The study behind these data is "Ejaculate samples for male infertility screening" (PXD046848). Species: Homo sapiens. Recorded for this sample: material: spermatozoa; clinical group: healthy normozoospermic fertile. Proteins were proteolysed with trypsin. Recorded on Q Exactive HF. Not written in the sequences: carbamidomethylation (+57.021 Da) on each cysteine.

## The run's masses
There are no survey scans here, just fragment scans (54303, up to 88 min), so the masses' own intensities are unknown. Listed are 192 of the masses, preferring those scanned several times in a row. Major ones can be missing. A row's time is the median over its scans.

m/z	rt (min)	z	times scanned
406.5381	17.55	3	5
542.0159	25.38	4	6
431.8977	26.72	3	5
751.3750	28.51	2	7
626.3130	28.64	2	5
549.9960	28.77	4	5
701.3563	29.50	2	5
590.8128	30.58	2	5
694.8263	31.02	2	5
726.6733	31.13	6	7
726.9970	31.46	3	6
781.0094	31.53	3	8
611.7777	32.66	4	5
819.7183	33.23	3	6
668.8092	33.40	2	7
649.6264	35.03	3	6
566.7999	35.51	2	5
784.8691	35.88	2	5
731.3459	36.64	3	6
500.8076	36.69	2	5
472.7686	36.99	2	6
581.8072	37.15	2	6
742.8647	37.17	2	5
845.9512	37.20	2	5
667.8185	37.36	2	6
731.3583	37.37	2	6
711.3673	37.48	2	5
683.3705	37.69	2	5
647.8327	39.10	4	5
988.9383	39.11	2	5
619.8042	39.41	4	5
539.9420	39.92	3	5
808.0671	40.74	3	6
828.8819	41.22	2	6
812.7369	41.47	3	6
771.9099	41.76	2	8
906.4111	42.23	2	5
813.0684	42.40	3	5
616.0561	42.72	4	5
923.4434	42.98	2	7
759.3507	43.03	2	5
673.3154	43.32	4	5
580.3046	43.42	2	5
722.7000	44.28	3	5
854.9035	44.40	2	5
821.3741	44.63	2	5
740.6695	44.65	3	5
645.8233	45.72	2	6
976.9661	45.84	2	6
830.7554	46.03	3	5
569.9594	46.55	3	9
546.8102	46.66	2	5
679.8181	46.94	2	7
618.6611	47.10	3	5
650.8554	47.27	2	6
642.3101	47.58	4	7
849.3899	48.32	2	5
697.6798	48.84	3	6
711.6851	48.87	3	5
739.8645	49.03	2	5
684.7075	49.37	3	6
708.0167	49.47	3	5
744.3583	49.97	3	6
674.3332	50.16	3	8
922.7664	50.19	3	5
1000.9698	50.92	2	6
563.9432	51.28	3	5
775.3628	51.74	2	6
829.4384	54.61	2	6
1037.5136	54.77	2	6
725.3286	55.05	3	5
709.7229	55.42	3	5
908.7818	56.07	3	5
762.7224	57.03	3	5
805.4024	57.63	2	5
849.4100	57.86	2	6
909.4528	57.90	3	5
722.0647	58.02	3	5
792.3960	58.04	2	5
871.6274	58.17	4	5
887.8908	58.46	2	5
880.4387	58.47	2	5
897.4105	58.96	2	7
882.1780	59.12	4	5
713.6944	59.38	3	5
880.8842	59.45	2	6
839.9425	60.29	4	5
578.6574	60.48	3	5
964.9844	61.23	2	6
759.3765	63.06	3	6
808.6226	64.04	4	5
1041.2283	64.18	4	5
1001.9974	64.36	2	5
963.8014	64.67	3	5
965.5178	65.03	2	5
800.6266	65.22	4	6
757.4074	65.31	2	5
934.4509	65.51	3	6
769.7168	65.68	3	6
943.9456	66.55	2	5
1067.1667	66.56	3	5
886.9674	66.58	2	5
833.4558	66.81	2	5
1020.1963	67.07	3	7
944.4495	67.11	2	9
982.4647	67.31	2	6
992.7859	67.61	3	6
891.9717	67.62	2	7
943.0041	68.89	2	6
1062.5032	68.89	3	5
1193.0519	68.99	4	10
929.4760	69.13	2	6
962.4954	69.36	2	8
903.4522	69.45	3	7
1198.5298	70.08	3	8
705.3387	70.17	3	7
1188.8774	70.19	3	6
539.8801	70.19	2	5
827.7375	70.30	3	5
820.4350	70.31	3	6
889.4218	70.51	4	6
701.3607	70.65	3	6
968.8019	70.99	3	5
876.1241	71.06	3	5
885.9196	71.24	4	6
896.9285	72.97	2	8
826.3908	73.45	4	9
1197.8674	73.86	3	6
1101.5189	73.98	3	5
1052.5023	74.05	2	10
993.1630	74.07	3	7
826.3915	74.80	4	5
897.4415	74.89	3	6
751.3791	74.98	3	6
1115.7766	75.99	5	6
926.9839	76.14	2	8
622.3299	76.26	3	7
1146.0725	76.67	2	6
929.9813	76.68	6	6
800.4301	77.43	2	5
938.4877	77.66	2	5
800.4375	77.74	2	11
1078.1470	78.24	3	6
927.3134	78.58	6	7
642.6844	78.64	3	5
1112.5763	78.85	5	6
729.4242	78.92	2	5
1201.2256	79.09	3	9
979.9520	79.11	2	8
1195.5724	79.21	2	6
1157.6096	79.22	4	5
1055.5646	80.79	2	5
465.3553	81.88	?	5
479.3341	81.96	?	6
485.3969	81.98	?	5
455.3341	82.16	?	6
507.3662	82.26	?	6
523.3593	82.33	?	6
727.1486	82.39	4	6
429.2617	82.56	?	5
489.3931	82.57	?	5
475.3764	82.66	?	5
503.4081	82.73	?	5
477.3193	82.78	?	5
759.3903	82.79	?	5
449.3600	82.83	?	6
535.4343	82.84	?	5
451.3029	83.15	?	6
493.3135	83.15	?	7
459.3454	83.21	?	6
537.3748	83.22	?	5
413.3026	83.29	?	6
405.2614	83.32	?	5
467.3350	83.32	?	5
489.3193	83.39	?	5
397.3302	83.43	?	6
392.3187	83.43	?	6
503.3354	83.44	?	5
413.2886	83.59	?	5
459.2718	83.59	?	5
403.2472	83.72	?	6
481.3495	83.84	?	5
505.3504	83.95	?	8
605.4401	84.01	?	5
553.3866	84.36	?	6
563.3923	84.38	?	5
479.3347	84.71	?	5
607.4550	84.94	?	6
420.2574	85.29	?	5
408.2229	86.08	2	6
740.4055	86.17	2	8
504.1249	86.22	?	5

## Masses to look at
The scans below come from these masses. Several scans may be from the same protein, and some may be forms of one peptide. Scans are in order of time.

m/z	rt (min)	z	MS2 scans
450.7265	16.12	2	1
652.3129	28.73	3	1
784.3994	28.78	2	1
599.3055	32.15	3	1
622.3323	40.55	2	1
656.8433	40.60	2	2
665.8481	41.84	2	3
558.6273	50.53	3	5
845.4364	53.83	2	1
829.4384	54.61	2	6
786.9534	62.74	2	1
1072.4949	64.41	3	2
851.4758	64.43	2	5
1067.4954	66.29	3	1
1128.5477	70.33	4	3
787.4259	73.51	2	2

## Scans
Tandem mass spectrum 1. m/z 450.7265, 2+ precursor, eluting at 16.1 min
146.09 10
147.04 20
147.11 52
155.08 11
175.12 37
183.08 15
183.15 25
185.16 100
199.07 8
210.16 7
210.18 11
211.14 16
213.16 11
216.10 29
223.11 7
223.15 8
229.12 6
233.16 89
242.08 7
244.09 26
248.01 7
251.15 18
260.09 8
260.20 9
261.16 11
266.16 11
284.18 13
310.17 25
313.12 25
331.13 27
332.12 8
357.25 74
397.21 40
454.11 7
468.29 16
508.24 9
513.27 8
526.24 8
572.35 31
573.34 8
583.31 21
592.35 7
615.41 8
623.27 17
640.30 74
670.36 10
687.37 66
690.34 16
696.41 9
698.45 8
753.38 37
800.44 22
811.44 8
Assignments: 147.11 -> y1 +K, 310.17 -> y2 +Y, 397.21 -> y3 +S, 526.24 -> y4 +E, 640.30 -> y5 +N, 753.38 -> y6 +L, 261.16 -> b2 +FL, 508.24 -> y4-H2O, 623.27 -> y5-NH3, 233.16 -> a2, 313.12 -> internal NES-H2O, 331.13 -> internal NES
Sequence: FLNESYK
Confidence in the match: confident
Protein: Prostatic acid phosphatase (ACP3, P15309)

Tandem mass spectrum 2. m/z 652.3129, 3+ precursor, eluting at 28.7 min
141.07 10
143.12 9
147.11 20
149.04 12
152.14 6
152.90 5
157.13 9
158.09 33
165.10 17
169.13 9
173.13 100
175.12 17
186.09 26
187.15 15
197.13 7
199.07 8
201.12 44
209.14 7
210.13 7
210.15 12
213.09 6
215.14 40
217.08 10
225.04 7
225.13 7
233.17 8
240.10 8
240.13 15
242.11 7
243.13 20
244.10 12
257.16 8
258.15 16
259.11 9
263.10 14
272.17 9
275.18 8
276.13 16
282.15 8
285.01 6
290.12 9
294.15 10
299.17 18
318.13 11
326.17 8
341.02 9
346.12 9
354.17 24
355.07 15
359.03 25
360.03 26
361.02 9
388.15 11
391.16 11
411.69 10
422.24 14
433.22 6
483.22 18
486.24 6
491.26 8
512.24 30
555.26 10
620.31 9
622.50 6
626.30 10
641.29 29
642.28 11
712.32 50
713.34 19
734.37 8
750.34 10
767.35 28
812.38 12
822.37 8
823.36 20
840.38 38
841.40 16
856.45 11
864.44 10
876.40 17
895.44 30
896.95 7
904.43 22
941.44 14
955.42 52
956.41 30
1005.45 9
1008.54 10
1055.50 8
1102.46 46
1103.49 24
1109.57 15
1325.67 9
Assignments: none made
Sequence: not identified

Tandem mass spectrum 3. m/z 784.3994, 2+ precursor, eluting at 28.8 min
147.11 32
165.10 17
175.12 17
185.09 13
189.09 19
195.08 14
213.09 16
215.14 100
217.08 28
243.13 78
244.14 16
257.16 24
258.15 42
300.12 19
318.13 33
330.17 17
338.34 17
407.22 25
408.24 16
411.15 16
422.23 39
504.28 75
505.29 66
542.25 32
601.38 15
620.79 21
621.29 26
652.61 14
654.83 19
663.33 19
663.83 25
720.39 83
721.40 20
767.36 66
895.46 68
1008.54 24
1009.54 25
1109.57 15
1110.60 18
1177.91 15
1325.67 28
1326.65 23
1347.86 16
Assignments: 147.11 -> y1 +K, 422.23 -> y3 +FQ, 767.36 -> y6 +SEE, 895.46 -> y7 +K, 1008.54 -> y8 +L, 1109.57 -> y9 +T, 1325.67 -> y11 +SE, 663.33 -> y11(2+), 243.13 -> b2 +LE, 330.17 -> b3 +S, 257.16 -> y2-H2O, 258.15 -> y2-NH3, 542.25 -> b5-H2O, 215.14 -> a2, 189.09 -> internal ES-CO, 217.08 -> internal ES, 300.12 -> internal SET-H2O, 318.13 -> internal SET, 1009.54 -> y8 13C
Sequence: LESETLKSEEFQK
Confidence in the match: confident
Protein: Prostatic acid phosphatase (ACP3, P15309)

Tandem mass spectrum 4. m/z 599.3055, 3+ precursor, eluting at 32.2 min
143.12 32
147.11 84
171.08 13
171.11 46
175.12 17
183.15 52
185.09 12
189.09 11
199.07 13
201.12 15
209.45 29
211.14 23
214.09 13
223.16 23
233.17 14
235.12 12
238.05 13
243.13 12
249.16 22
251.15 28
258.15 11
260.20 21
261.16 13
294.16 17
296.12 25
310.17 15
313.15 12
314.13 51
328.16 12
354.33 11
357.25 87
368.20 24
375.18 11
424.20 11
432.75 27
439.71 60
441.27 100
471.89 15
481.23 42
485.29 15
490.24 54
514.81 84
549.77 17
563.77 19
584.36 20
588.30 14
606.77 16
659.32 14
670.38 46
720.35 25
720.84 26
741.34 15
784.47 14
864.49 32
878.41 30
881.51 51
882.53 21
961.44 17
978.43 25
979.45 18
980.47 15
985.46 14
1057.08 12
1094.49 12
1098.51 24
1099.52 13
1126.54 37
Assignments: 147.11 -> y1 +K, 260.20 -> y2 +I, 357.25 -> y3 +P, 670.38 -> y6 +PTD, 878.41 -> b8, 439.71 -> b8(2+), 979.45 -> b9 +T, 490.24 -> b9(2+), 1126.54 -> b10 +F, 563.77 -> b10(2+), 961.44 -> b9-H2O, 481.23 -> b9-H2O(2+), 296.12 -> internal PTD-H2O, 314.13 -> internal PTD
Sequence: HGDRSPIDTFPTDPIK
Confidence in the match: probable
Protein: Prostatic acid phosphatase (ACP3, P15309)

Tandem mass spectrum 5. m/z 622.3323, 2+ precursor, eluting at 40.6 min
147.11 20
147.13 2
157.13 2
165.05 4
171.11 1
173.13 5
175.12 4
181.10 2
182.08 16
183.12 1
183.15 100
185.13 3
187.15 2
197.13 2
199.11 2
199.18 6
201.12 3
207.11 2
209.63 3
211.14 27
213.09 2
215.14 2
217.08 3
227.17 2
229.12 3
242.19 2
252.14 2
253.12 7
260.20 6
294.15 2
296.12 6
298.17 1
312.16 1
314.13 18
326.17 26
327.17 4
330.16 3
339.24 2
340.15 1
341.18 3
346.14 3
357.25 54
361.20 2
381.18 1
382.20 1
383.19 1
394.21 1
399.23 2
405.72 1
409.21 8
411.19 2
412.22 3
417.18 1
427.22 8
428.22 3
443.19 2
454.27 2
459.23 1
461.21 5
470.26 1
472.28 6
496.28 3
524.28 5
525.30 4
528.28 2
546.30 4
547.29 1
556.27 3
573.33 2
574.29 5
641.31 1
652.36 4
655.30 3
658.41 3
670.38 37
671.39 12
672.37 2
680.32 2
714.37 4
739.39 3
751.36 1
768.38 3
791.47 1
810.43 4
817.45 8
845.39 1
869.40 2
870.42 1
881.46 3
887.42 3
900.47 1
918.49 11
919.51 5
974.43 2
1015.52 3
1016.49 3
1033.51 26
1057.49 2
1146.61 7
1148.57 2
Relative to scan 4, the neutral mass is about 552.24 Da lighter. The peaks in common include that scan's y1, y2, y3 and y6. Moved by the same mass: that scan's b8 to 326.17 (b3 here), b10 to 574.29 (b5 here).
Assignments: 147.11 -> y1 +K, 260.20 -> y2 +I, 357.25 -> y3 +P, 472.28 -> y4 +D, 573.33 -> y5 +T, 670.38 -> y6 +P, 817.45 -> y7 +F, 918.49 -> y8 +T, 1033.51 -> y9 +D, 1146.61 -> y10 +I, 211.14 -> b2 +PI, 326.17 -> b3 +D, 427.22 -> b4 +T, 574.29 -> b5 +F, 887.42 -> b8 +PTD, 242.19 -> y2-H2O, 339.24 -> y3-H2O, 454.27 -> y4-H2O, 652.36 -> y6-H2O, 900.47 -> y8-H2O, 1015.52 -> y9-H2O, 1016.49 -> y9-NH3, 409.21 -> b4-H2O, 556.27 -> b5-H2O, 869.40 -> b8-H2O, 183.15 -> a2, 298.17 -> a3, 546.30 -> a5, 171.11 -> internal PT-CO, 181.10 -> internal PT-H2O, 199.11 -> internal PT, 201.12 -> internal ID-CO, 213.09 -> internal DP, 217.08 -> internal DT, 229.12 -> internal ID, 296.12 -> internal PTD-H2O, 314.13 -> internal PTD, 330.16 -> internal IDT, 411.19 -> internal PTDP
Sequence: PIDTFPTDPIK
Confidence in the match: confident
Protein: Prostatic acid phosphatase (ACP3, P15309)

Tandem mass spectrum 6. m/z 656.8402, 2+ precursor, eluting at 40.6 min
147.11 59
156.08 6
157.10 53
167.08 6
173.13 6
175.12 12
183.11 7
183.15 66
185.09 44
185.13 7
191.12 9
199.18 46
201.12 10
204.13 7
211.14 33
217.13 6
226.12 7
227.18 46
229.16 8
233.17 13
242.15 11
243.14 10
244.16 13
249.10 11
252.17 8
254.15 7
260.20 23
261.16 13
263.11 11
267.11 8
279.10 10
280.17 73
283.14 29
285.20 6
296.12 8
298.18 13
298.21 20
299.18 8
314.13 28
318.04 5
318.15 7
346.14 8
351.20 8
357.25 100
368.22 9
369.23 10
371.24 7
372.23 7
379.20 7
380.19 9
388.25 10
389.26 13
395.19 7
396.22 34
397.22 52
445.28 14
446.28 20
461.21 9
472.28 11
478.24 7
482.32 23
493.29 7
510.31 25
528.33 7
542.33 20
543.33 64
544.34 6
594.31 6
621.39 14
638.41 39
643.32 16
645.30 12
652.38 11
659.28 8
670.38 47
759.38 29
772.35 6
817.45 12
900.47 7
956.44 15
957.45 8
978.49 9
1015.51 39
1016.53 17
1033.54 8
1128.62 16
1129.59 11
Compared with scan 5, the neutral mass is about 69.02 Da heavier. Recurring here: scan 5's y1, y2, y3, y4, y6 and y7. Shifted by that mass: scan 5's b5 to 643.32 (b6 here), b8 to 956.44 (b9 here).
Assignments: 147.11 -> y1 +K, 260.20 -> y2 +I, 357.25 -> y3 +P, 472.28 -> y4 +D, 670.38 -> y6 +PT, 817.45 -> y7 +F, 900.47 -> y8 +T[Dehydrated], 1015.51 -> y9 +D, 185.09 -> b2 +SP, 298.18 -> b3 +I, 643.32 -> b6 +DT[Dehydrated]F, 956.44 -> b9 +PTD, 652.38 -> y6-H2O, 167.08 -> b2-H2O, 280.17 -> b3-H2O, 395.19 -> b4-H2O, 478.24 -> b5-H2O, 157.10 -> a2, 296.12 -> internal PTD-H2O, 314.13 -> internal PTD, 346.14 -> internal DT[Dehydrated]F, 461.21 -> internal FPTD
Sequence: SPIDT[Dehydrated]FPTDPIK
Confidence in the match: likely
Alternative assignments: SPID[Dehydrated]TFPTDPIK (unlikely)
Protein: Prostatic acid phosphatase (ACP3, P15309)

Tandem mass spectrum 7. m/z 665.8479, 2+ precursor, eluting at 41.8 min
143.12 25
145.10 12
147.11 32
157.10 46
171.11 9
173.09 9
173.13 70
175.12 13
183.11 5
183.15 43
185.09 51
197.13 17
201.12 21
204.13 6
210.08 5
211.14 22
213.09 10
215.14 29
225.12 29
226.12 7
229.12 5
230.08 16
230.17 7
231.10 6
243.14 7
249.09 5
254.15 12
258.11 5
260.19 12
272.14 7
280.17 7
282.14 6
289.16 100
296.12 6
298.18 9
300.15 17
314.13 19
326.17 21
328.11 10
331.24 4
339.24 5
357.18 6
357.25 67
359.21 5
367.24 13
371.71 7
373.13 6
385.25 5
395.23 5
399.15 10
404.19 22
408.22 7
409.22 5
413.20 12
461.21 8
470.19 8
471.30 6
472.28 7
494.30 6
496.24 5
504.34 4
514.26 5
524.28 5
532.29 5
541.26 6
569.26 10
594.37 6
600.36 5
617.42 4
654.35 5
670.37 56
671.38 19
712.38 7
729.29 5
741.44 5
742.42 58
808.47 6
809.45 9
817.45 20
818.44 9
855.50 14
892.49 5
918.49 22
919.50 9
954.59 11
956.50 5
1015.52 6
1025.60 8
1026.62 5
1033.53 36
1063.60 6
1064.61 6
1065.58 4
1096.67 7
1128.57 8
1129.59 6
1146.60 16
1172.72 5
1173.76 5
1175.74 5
Against scan 5, this peptide measures about 87.03 Da heavier. Shared peaks include that scan's y1, y2, y3, y4, y6, y7, y8 and y10. Shifted by that mass: that scan's b2 to 298.18 (b3 here), b3 to 413.20 (b4 here), b4 to 514.26 (b5 here).
Assignments: 147.11 -> y1 +K, 260.19 -> y2 +I, 357.25 -> y3 +P, 472.28 -> y4 +D, 670.37 -> y6 +PT, 817.45 -> y7 +F, 918.49 -> y8 +T, 1033.53 -> y9 +D, 1146.60 -> y10 +I, 185.09 -> b2 +SP, 298.18 -> b3 +I, 413.20 -> b4 +D, 514.26 -> b5 +T, 339.24 -> y3-H2O, 1015.52 -> y9-H2O, 1128.57 -> y10-H2O, 1129.59 -> y10-NH3, 280.17 -> b3-H2O, 496.24 -> b5-H2O, 157.10 -> a2, 296.12 -> internal PTD-H2O, 314.13 -> internal PTD, 461.21 -> internal DTFP
Sequence: SPIDTFPTDPIK
Confidence in the match: confident
Protein: Prostatic acid phosphatase (ACP3, P15309)

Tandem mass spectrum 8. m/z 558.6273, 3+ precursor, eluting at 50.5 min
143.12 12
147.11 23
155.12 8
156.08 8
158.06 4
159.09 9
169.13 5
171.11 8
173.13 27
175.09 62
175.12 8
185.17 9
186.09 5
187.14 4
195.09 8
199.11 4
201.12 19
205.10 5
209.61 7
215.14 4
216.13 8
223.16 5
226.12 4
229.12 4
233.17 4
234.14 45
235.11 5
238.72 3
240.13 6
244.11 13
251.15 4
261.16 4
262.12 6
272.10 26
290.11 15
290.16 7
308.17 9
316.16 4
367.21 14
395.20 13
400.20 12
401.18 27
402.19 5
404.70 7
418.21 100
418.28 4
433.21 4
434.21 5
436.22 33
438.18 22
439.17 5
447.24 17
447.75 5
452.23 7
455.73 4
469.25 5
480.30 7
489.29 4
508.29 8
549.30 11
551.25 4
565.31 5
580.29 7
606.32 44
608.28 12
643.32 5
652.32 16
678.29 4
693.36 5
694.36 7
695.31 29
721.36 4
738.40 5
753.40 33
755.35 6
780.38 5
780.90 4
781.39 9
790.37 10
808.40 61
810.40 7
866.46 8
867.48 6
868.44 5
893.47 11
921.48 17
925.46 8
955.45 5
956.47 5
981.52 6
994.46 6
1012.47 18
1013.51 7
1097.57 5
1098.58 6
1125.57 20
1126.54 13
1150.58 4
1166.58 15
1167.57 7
Assignments: 147.11 -> y1 +K, 234.14 -> y2 +S, 436.22 -> y3 +W[Oxidation], 549.30 -> y4 +I, 606.32 -> y5 +G, 753.40 -> y6 +F, 866.46 -> y7 +L, 1166.58 -> y10 +GQD, 652.32 -> y11(2+) +H, 780.90 -> y14(2+) +SGL, 201.12 -> b2 +LS, 508.29 -> b5 +GLH, 565.31 -> b6 +G, 693.36 -> b7 +Q, 808.40 -> b8 +D, 404.70 -> b8(2+), 921.48 -> b9 +L, 1125.57 -> b11 +FG, 216.13 -> y2-H2O, 418.21 -> y3-H2O, 209.61 -> y3-H2O(2+), 643.32 -> y11-H2O(2+), 240.13 -> b3-H2O, 790.37 -> b8-H2O, 452.23 -> b9-H2O(2+), 173.13 -> a2, 1097.57 -> a11, 143.12 -> internal GL-CO, 171.11 -> internal GL, 195.09 -> internal HG, 205.10 -> internal FG, 223.16 -> internal LH-CO, 229.12 -> internal DL, 251.15 -> internal LH, 272.10 -> internal W[Oxidation]S-H2O, 290.11 -> internal W[Oxidation]S, 308.17 -> internal GLH, 316.16 -> internal IW[Oxidation], 395.20 -> internal SGLH, 433.21 -> internal DLFG, 438.18 -> internal HGQD, 159.09 -> imm(W)
Sequence: LSGLHGQDLFGIW[Oxidation]SK
Confidence in the match: probable
Protein: Prostatic acid phosphatase (ACP3, P15309)

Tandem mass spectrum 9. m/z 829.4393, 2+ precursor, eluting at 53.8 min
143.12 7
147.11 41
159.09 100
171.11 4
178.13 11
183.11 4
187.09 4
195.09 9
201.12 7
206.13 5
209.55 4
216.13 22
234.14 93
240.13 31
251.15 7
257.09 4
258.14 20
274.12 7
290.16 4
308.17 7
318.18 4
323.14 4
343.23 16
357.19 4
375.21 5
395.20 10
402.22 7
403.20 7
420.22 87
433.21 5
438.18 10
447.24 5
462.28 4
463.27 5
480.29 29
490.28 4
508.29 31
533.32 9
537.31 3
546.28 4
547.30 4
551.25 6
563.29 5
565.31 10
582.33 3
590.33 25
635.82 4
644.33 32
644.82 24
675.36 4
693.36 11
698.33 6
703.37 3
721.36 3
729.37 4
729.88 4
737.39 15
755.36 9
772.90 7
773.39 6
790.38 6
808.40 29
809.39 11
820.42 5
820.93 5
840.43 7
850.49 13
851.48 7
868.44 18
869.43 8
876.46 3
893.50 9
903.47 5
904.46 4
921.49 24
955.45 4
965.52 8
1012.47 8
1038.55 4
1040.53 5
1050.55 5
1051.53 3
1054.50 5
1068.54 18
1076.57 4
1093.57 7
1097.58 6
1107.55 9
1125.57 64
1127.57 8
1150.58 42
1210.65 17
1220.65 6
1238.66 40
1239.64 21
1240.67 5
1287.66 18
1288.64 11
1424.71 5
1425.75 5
Against scan 8, the neutral mass is about 16.00 Da lighter. The peaks in common include that scan's b5, b6, b7, b8, b9, b11, y1 and y2. Moved by the same mass, divided by the ion's charge: scan 8's y3 to 420.22, y5 to 590.33, y6 to 737.39, y10 to 1150.58, y11(2+) to 644.33.
Assignments: 147.11 -> y1 +K, 234.14 -> y2 +S, 420.22 -> y3 +W, 533.32 -> y4 +I, 590.33 -> y5 +G, 737.39 -> y6 +F, 850.49 -> y7 +L, 965.52 -> y8 +D, 1093.57 -> y9 +Q, 1150.58 -> y10 +G, 1287.66 -> y11 +H, 644.33 -> y11(2+), 729.37 -> y13(2+) +GL, 772.90 -> y14(2+) +S, 201.12 -> b2 +LS, 258.14 -> b3 +G, 508.29 -> b5 +LH, 565.31 -> b6 +G, 693.36 -> b7 +Q, 808.40 -> b8 +D, 921.49 -> b9 +L, 1068.54 -> b10 +F, 1125.57 -> b11 +G, 563.29 -> b11(2+), 1238.66 -> b12 +I, 1424.71 -> b13 +W, 216.13 -> y2-H2O, 402.22 -> y3-H2O, 403.20 -> y3-NH3, 635.82 -> y11-NH3(2+), 183.11 -> b2-H2O, 240.13 -> b3-H2O, 490.28 -> b5-H2O, 547.30 -> b6-H2O, 675.36 -> b7-H2O, 790.38 -> b8-H2O, 903.47 -> b9-H2O, 904.46 -> b9-NH3, 1050.55 -> b10-H2O, 1051.53 -> b10-NH3, 1107.55 -> b11-H2O, 1220.65 -> b12-H2O, 1097.58 -> a11, 820.42 -> prec-H2O(2+), 820.93 -> prec-NH3(2+), 143.12 -> internal GL-CO, 171.11 -> internal GL, 195.09 -> internal HG, 251.15 -> internal LH, 274.12 -> internal WS, 308.17 -> internal GLH, 318.18 -> internal LFG, 323.14 -> internal HGQ, 357.19 -> internal GIW, 395.20 -> internal SGLH, 433.21 -> internal DLFG, 438.18 -> internal HGQD, 159.09 -> imm(W), 729.88 -> y13(2+) 13C
Sequence: LSGLHGQDLFGIWSK
Confidence in the match: confident
Protein: Prostatic acid phosphatase (ACP3, P15309)

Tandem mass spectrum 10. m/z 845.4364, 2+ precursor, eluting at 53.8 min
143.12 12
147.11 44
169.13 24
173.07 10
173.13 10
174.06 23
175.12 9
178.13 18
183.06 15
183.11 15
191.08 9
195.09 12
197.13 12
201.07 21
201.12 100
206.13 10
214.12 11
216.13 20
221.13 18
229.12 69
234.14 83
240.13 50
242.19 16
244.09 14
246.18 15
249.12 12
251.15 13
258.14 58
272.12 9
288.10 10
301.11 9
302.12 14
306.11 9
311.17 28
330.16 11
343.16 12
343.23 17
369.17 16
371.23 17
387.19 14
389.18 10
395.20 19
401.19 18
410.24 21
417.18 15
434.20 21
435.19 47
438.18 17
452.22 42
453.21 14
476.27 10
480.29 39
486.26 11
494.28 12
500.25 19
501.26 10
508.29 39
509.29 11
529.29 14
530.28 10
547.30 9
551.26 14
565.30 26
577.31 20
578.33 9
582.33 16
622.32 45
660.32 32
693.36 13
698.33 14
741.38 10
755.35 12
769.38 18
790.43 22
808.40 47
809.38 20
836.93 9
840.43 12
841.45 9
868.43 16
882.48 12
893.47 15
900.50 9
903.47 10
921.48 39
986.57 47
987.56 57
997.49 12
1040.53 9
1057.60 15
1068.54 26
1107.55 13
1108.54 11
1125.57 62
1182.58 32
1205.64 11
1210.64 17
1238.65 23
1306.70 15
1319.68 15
Compared with scan 9, this peptide measures about 31.99 Da heavier. Recurring here: scan 9's b7, b8, b9, b10, b11, b12, y1 and y2. Moved by the same mass: scan 9's y3 to 452.22, y5 to 622.32, y6 to 769.38, y7 to 882.48, y8 to 997.49.
Assignments: 147.11 -> y1 +K, 234.14 -> y2 +S, 452.22 -> y3 +W[Dioxidation], 622.32 -> y5 +GI, 769.38 -> y6 +F, 882.48 -> y7 +L, 997.49 -> y8 +D, 1182.58 -> y10 +GQ, 660.32 -> y11(2+) +H, 201.12 -> b2 +LS, 258.14 -> b3 +G, 371.23 -> b4 +L, 508.29 -> b5 +H, 565.30 -> b6 +G, 693.36 -> b7 +Q, 808.40 -> b8 +D, 921.48 -> b9 +L, 1068.54 -> b10 +F, 1125.57 -> b11 +G, 1238.65 -> b12 +I, 216.13 -> y2-H2O, 434.20 -> y3-H2O, 435.19 -> y3-NH3, 183.11 -> b2-H2O, 240.13 -> b3-H2O, 547.30 -> b6-H2O, 903.47 -> b9-H2O, 1107.55 -> b11-H2O, 1108.54 -> b11-NH3, 173.13 -> a2, 343.23 -> a4, 480.29 -> a5, 836.93 -> prec-NH3(2+), 195.09 -> internal HG, 229.12 -> internal DL, 244.09 -> internal QD, 251.15 -> internal LH, 288.10 -> internal W[Dioxidation]S-H2O, 301.11 -> internal GQD, 306.11 -> internal W[Dioxidation]S, 389.18 -> internal GIW[Dioxidation], 395.20 -> internal SGLH
Sequence: LSGLHGQDLFGIW[Dioxidation]SK
Confidence in the match: probable
Protein: Prostatic acid phosphatase (ACP3, P15309)

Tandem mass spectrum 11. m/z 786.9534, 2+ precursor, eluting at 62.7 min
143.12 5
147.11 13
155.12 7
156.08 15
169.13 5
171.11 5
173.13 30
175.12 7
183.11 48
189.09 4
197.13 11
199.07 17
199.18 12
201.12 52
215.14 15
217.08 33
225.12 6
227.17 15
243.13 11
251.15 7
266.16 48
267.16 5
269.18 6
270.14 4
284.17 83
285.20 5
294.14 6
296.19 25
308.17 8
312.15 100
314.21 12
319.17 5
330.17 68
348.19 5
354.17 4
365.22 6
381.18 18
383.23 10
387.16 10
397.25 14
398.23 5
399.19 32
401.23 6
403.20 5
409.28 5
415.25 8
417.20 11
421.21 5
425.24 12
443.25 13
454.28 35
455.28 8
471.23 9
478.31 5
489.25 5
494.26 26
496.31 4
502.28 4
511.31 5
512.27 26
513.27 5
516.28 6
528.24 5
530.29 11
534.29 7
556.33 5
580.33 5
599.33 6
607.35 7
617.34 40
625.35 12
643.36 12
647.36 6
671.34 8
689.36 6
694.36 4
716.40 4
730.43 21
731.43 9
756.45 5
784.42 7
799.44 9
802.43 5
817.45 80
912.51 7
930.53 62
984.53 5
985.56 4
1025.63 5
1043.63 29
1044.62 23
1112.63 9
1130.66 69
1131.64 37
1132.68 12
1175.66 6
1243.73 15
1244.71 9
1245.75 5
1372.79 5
Assignments: 147.11 -> y1 +K, 284.17 -> y2 +H, 397.25 -> y3 +I, 454.28 -> y4 +G, 617.34 -> y5 +Y, 730.43 -> y6 +L, 817.45 -> y7 +S, 930.53 -> y8 +L, 1043.63 -> y9 +L, 1130.66 -> y10 +S, 1243.73 -> y11 +L, 1372.79 -> y12 +E, 201.12 -> b2 +LS, 330.17 -> b3 +E, 443.25 -> b4 +L, 530.29 -> b5 +S, 643.36 -> b6 +L, 756.45 -> b7 +L, 266.16 -> y2-H2O, 799.44 -> y7-H2O, 912.51 -> y8-H2O, 1025.63 -> y9-H2O, 1112.63 -> y10-H2O, 183.11 -> b2-H2O, 312.15 -> b3-H2O, 425.24 -> b4-H2O, 512.27 -> b5-H2O, 625.35 -> b6-H2O, 173.13 -> a2, 415.25 -> a4, 143.12 -> internal GI-CO, 171.11 -> internal GI, 189.09 -> internal SE-CO, 199.07 -> internal SE-H2O, 199.18 -> internal LL-CO, 215.14 -> internal EL-CO, 217.08 -> internal SE, 225.12 -> internal EL-H2O, 227.17 -> internal LL, 243.13 -> internal EL, 251.15 -> internal IH, 296.19 -> internal LSL-H2O, 308.17 -> internal GIH, 314.21 -> internal LSL, 417.20 -> internal SELS, 421.21 -> internal SLYG, 471.23 -> internal YGIH
Sequence: LSELSLLSLYGIHK
Confidence in the match: confident
Protein: Prostatic acid phosphatase (ACP3, P15309)

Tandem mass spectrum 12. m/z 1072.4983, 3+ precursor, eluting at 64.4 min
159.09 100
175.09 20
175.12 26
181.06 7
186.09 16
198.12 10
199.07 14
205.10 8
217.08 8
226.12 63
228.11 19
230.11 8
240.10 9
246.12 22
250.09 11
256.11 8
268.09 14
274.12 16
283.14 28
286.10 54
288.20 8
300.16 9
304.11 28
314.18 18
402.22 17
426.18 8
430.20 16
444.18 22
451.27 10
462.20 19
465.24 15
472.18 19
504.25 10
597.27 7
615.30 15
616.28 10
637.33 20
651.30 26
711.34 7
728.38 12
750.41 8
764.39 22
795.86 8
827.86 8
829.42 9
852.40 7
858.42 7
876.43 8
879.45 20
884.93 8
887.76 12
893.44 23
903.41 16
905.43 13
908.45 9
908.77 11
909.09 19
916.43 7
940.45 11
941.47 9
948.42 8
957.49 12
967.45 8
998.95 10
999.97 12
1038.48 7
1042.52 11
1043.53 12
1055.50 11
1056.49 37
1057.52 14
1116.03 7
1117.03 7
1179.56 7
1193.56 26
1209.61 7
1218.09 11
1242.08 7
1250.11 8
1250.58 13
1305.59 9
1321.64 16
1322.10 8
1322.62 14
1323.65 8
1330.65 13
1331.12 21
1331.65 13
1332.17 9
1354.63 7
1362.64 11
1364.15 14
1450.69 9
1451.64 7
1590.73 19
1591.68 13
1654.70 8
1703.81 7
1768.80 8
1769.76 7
Assignments: 175.12 -> y1 +R, 288.20 -> y2 +I, 451.27 -> y3 +Y, 637.33 -> y5 +GE, 750.41 -> y6 +L, 879.45 -> y7 +E, 1042.52 -> y8 +Y, 1323.65 -> y10 +QH[Oxidation], 999.97 -> y16(2+), 1056.49 -> y17(2+) +L, 217.08 -> b2 +ES, 304.11 -> b3 +S, 940.45 -> y15-H2O(2+), 1242.08 -> y21-H2O(2+), 1354.63 -> y23-H2O(2+), 199.07 -> b2-H2O, 286.10 -> b3-H2O, 472.18 -> b4-H2O, 283.14 -> internal PQG, 159.09 -> imm(W), 1043.53 -> y8 13C
Sequence: ESSWPQGFGQLTQLGM[Oxidation]EQH[Oxidation]YELGEYIR
Confidence in the match: unlikely
Protein: Prostatic acid phosphatase (ACP3, P15309), if the peptide is right

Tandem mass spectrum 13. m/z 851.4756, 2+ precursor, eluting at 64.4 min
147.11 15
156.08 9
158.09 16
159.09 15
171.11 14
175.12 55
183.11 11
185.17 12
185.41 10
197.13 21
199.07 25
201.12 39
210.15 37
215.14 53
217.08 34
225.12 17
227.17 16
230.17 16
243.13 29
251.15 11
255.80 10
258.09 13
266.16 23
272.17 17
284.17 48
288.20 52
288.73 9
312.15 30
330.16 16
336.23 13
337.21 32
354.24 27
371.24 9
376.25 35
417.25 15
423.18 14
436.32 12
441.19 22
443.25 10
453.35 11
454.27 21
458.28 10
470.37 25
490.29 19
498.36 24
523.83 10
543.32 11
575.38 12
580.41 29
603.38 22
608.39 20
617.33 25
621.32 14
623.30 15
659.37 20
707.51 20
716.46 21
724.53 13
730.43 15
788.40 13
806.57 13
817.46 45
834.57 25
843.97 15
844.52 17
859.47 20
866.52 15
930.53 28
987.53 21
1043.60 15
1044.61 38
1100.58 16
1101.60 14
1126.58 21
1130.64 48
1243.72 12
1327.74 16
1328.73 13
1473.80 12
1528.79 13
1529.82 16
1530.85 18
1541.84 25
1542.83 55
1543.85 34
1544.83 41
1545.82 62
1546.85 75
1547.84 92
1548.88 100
Against scan 11, this peptide measures about 129.04 Da heavier. Shared peaks include that scan's y2, y4, y5, y6, y7, y8, y10 and y11. Moved by the same mass: that scan's b2 to 330.16 (b3 here).
Assignments: 147.11 -> y1 +K, 284.17 -> y2 +H, 454.27 -> y4 +GI, 617.33 -> y5 +Y, 730.43 -> y6 +L, 817.46 -> y7 +S, 930.53 -> y8 +L, 1043.60 -> y9 +L, 1130.64 -> y10 +S, 1243.72 -> y11 +L, 243.13 -> b2 +EL, 330.16 -> b3 +S, 225.12 -> b2-H2O, 312.15 -> b3-H2O, 441.19 -> b4-H2O, 215.14 -> a2
Sequence: ELSELSLLSLYGIHK
Confidence in the match: confident
Protein: Prostatic acid phosphatase (ACP3, P15309)

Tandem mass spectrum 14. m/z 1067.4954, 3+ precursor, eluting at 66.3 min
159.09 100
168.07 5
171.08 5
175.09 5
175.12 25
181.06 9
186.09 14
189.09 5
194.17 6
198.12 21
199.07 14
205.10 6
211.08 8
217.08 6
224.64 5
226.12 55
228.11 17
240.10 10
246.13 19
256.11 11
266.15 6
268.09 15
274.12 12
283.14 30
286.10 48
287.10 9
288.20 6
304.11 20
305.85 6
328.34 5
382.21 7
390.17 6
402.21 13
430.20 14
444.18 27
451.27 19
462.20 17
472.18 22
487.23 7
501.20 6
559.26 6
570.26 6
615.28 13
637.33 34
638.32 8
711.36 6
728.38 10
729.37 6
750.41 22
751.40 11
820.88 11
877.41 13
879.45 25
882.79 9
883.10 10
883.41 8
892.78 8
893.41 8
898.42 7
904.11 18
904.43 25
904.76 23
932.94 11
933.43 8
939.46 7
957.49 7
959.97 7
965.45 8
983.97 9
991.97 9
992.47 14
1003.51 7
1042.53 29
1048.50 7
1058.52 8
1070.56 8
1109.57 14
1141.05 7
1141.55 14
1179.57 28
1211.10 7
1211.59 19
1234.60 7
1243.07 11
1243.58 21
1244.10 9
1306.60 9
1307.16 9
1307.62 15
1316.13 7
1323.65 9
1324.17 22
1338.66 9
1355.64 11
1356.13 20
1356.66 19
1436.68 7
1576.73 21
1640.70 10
Assignments: 175.12 -> y1 +R, 288.20 -> y2 +I, 451.27 -> y3 +Y, 637.33 -> y5 +GE, 750.41 -> y6 +L, 879.45 -> y7 +E, 1042.53 -> y8 +Y, 1179.57 -> y9 +H, 1307.62 -> y10 +Q, 1436.68 -> y11 +E, 1640.70 -> y13 +GM[Oxidation], 820.88 -> y13(2+), 877.41 -> y14(2+) +L, 991.97 -> y16(2+) +TQ, 1048.50 -> y17(2+) +L, 1141.55 -> y19(2+) +GQ[Deamidated], 1243.58 -> y21(2+) +GF, 1356.13 -> y23(2+) +PQ, 217.08 -> b2 +ES, 304.11 -> b3 +S, 1576.73 -> y13-CH4SO, 932.94 -> y15-NH3(2+), 959.97 -> y16-CH4SO(2+), 1234.60 -> y21-H2O(2+), 199.07 -> b2-H2O, 286.10 -> b3-H2O, 472.18 -> b4-H2O, 189.09 -> a2, 283.14 -> internal PQG, 390.17 -> internal QGFG, 487.23 -> internal PQGFG, 159.09 -> imm(W), 992.47 -> y16(2+) 13C
Sequence: ESSWPQGFGQ[Deamidated]LTQLGM[Oxidation]EQHYELGEYIR
Confidence in the match: possible
Alternative assignments: ESSWPQGFGQLTQLGM[Oxidation]EQHYELGEYIR as its M+1 isotope (unlikely); ESSWPQGFGQLTQ[Deamidated]LGM[Oxidation]EQHYELGEYIR (unlikely)
Protein: Prostatic acid phosphatase (ACP3, P15309)

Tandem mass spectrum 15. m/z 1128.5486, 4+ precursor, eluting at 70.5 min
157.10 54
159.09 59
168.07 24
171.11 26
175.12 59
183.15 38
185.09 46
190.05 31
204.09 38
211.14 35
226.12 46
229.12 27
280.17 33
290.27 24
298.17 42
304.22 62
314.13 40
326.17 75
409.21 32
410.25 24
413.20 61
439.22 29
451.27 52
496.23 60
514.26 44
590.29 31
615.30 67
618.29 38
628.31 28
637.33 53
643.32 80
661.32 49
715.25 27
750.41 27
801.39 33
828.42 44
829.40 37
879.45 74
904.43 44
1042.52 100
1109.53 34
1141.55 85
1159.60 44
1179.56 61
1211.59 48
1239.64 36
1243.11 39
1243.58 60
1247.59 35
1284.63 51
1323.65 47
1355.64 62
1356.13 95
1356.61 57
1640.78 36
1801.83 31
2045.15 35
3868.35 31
Against scan 7, this peptide measures about 3180.48 Da heavier. The peaks in common include that scan's b2, b3, b4 and b5.
Assignments: 175.12 -> y1 +R, 451.27 -> y3 +YI, 637.33 -> y5 +GE, 750.41 -> y6 +L, 879.45 -> y7 +E, 1042.52 -> y8 +Y, 1179.56 -> y9 +H, 590.29 -> y9(2+), 1243.11 -> y21(2+), 1355.64 -> y23(2+) +PQ, 185.09 -> b2 +SP, 298.17 -> b3 +I, 413.20 -> b4 +D, 514.26 -> b5 +T, 661.32 -> b6 +F, 1801.83 -> b16, 1211.59 -> b32(3+), 1323.65 -> y23-CH4SO(2+), 280.17 -> b3-H2O, 496.23 -> b5-H2O, 643.32 -> b6-H2O, 157.10 -> a2, 171.11 -> internal LG, 183.15 -> internal PI-CO, 211.14 -> internal PI, 226.12 -> internal PQ, 229.12 -> internal ID, 314.13 -> internal PTD, 326.17 -> internal PID, 159.09 -> imm(W)
Sequence: SPIDTFPTDPIKESSWPQGFGQLTQLGM[Oxidation]EQHYELGEYIR
Confidence in the match: probable
Protein: Prostatic acid phosphatase (ACP3, P15309)

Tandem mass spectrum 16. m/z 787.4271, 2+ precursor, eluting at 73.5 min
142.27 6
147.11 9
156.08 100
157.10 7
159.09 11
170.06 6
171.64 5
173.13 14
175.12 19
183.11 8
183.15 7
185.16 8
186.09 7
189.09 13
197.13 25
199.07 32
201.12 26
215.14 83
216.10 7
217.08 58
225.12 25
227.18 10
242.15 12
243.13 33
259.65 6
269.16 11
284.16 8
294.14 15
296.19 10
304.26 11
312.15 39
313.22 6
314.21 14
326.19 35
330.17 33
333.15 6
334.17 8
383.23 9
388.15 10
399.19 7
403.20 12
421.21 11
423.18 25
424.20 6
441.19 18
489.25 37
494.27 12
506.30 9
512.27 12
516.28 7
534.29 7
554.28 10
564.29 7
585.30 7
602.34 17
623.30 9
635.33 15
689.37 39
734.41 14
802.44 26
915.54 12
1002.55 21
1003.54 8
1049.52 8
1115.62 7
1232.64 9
Relative to scan 13, the neutral mass is about 128.10 Da lighter. The peaks in common include that scan's b2 and b3. Shifted by that mass: scan 13's y2 to 156.08 (y1 here), y5 to 489.25 (y4 here), y6 to 602.34 (y5 here), y7 to 689.37 (y6 here), y8 to 802.44 (y7 here).
Assignments: 156.08 -> y1 +H, 269.16 -> y2 +I, 326.19 -> y3 +G, 489.25 -> y4 +Y, 602.34 -> y5 +L, 689.37 -> y6 +S, 802.44 -> y7 +L, 915.54 -> y8 +L, 1002.55 -> y9 +S, 1115.62 -> y10 +L, 243.13 -> b2 +EL, 330.17 -> b3 +S, 225.12 -> b2-H2O, 312.15 -> b3-H2O, 441.19 -> b4-H2O, 554.28 -> b5-H2O, 215.14 -> a2, 173.13 -> internal LS-CO, 183.11 -> internal LS-H2O, 189.09 -> internal SE-CO, 199.07 -> internal SE-H2O, 201.12 -> internal LS, 217.08 -> internal SE, 227.18 -> internal LL, 296.19 -> internal LSL-H2O, 314.21 -> internal LSL, 334.17 -> internal LYG, 421.21 -> internal SLYG
Sequence: ELSELSLLSLYGIH
Confidence in the match: confident
Protein: Prostatic acid phosphatase (ACP3, P15309)

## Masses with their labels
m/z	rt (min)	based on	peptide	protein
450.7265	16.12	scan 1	FLNESYK	ACP3
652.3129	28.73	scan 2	unknown	-
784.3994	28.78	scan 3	LESETLKSEEFQK	ACP3
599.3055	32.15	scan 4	HGDRSPIDTFPTDPIK	ACP3
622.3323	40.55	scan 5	PIDTFPTDPIK	ACP3
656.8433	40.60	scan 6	SPIDT[Dehydrated]FPTDPIK (site uncertain)	ACP3
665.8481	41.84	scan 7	SPIDTFPTDPIK	ACP3
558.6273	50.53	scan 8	LSGLHGQDLFGIW[Oxidation]SK	ACP3
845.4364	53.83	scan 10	LSGLHGQDLFGIW[Dioxidation]SK	ACP3
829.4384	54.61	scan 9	LSGLHGQDLFGIWSK	ACP3
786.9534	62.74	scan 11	LSELSLLSLYGIHK	ACP3
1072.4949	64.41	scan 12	ESSWPQGFGQLTQLGM[Oxidation]EQH[Oxidation]YELGEYIR (only a guess)	ACP3, if the peptide is right
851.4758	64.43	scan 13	ELSELSLLSLYGIHK	ACP3
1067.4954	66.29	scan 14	ESSWPQGFGQ[Deamidated]LTQLGM[Oxidation]EQHYELGEYIR (modification uncertain)	ACP3
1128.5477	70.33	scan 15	SPIDTFPTDPIKESSWPQGFGQLTQLGM[Oxidation]EQHYELGEYIR	ACP3
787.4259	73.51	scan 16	ELSELSLLSLYGIH	ACP3

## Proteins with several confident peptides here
- Scans 1, 3, 4, 5, 6, 7, 8, 9, 10, 11, 13, 14, 15 and 16: 11 peptides of Prostatic acid phosphatase (ACP3, P15309). These scans cover residues 44-86, 92-98, 167-179, 194-208 and 237-251 of its 386 residues. Scan 12 may belong here too.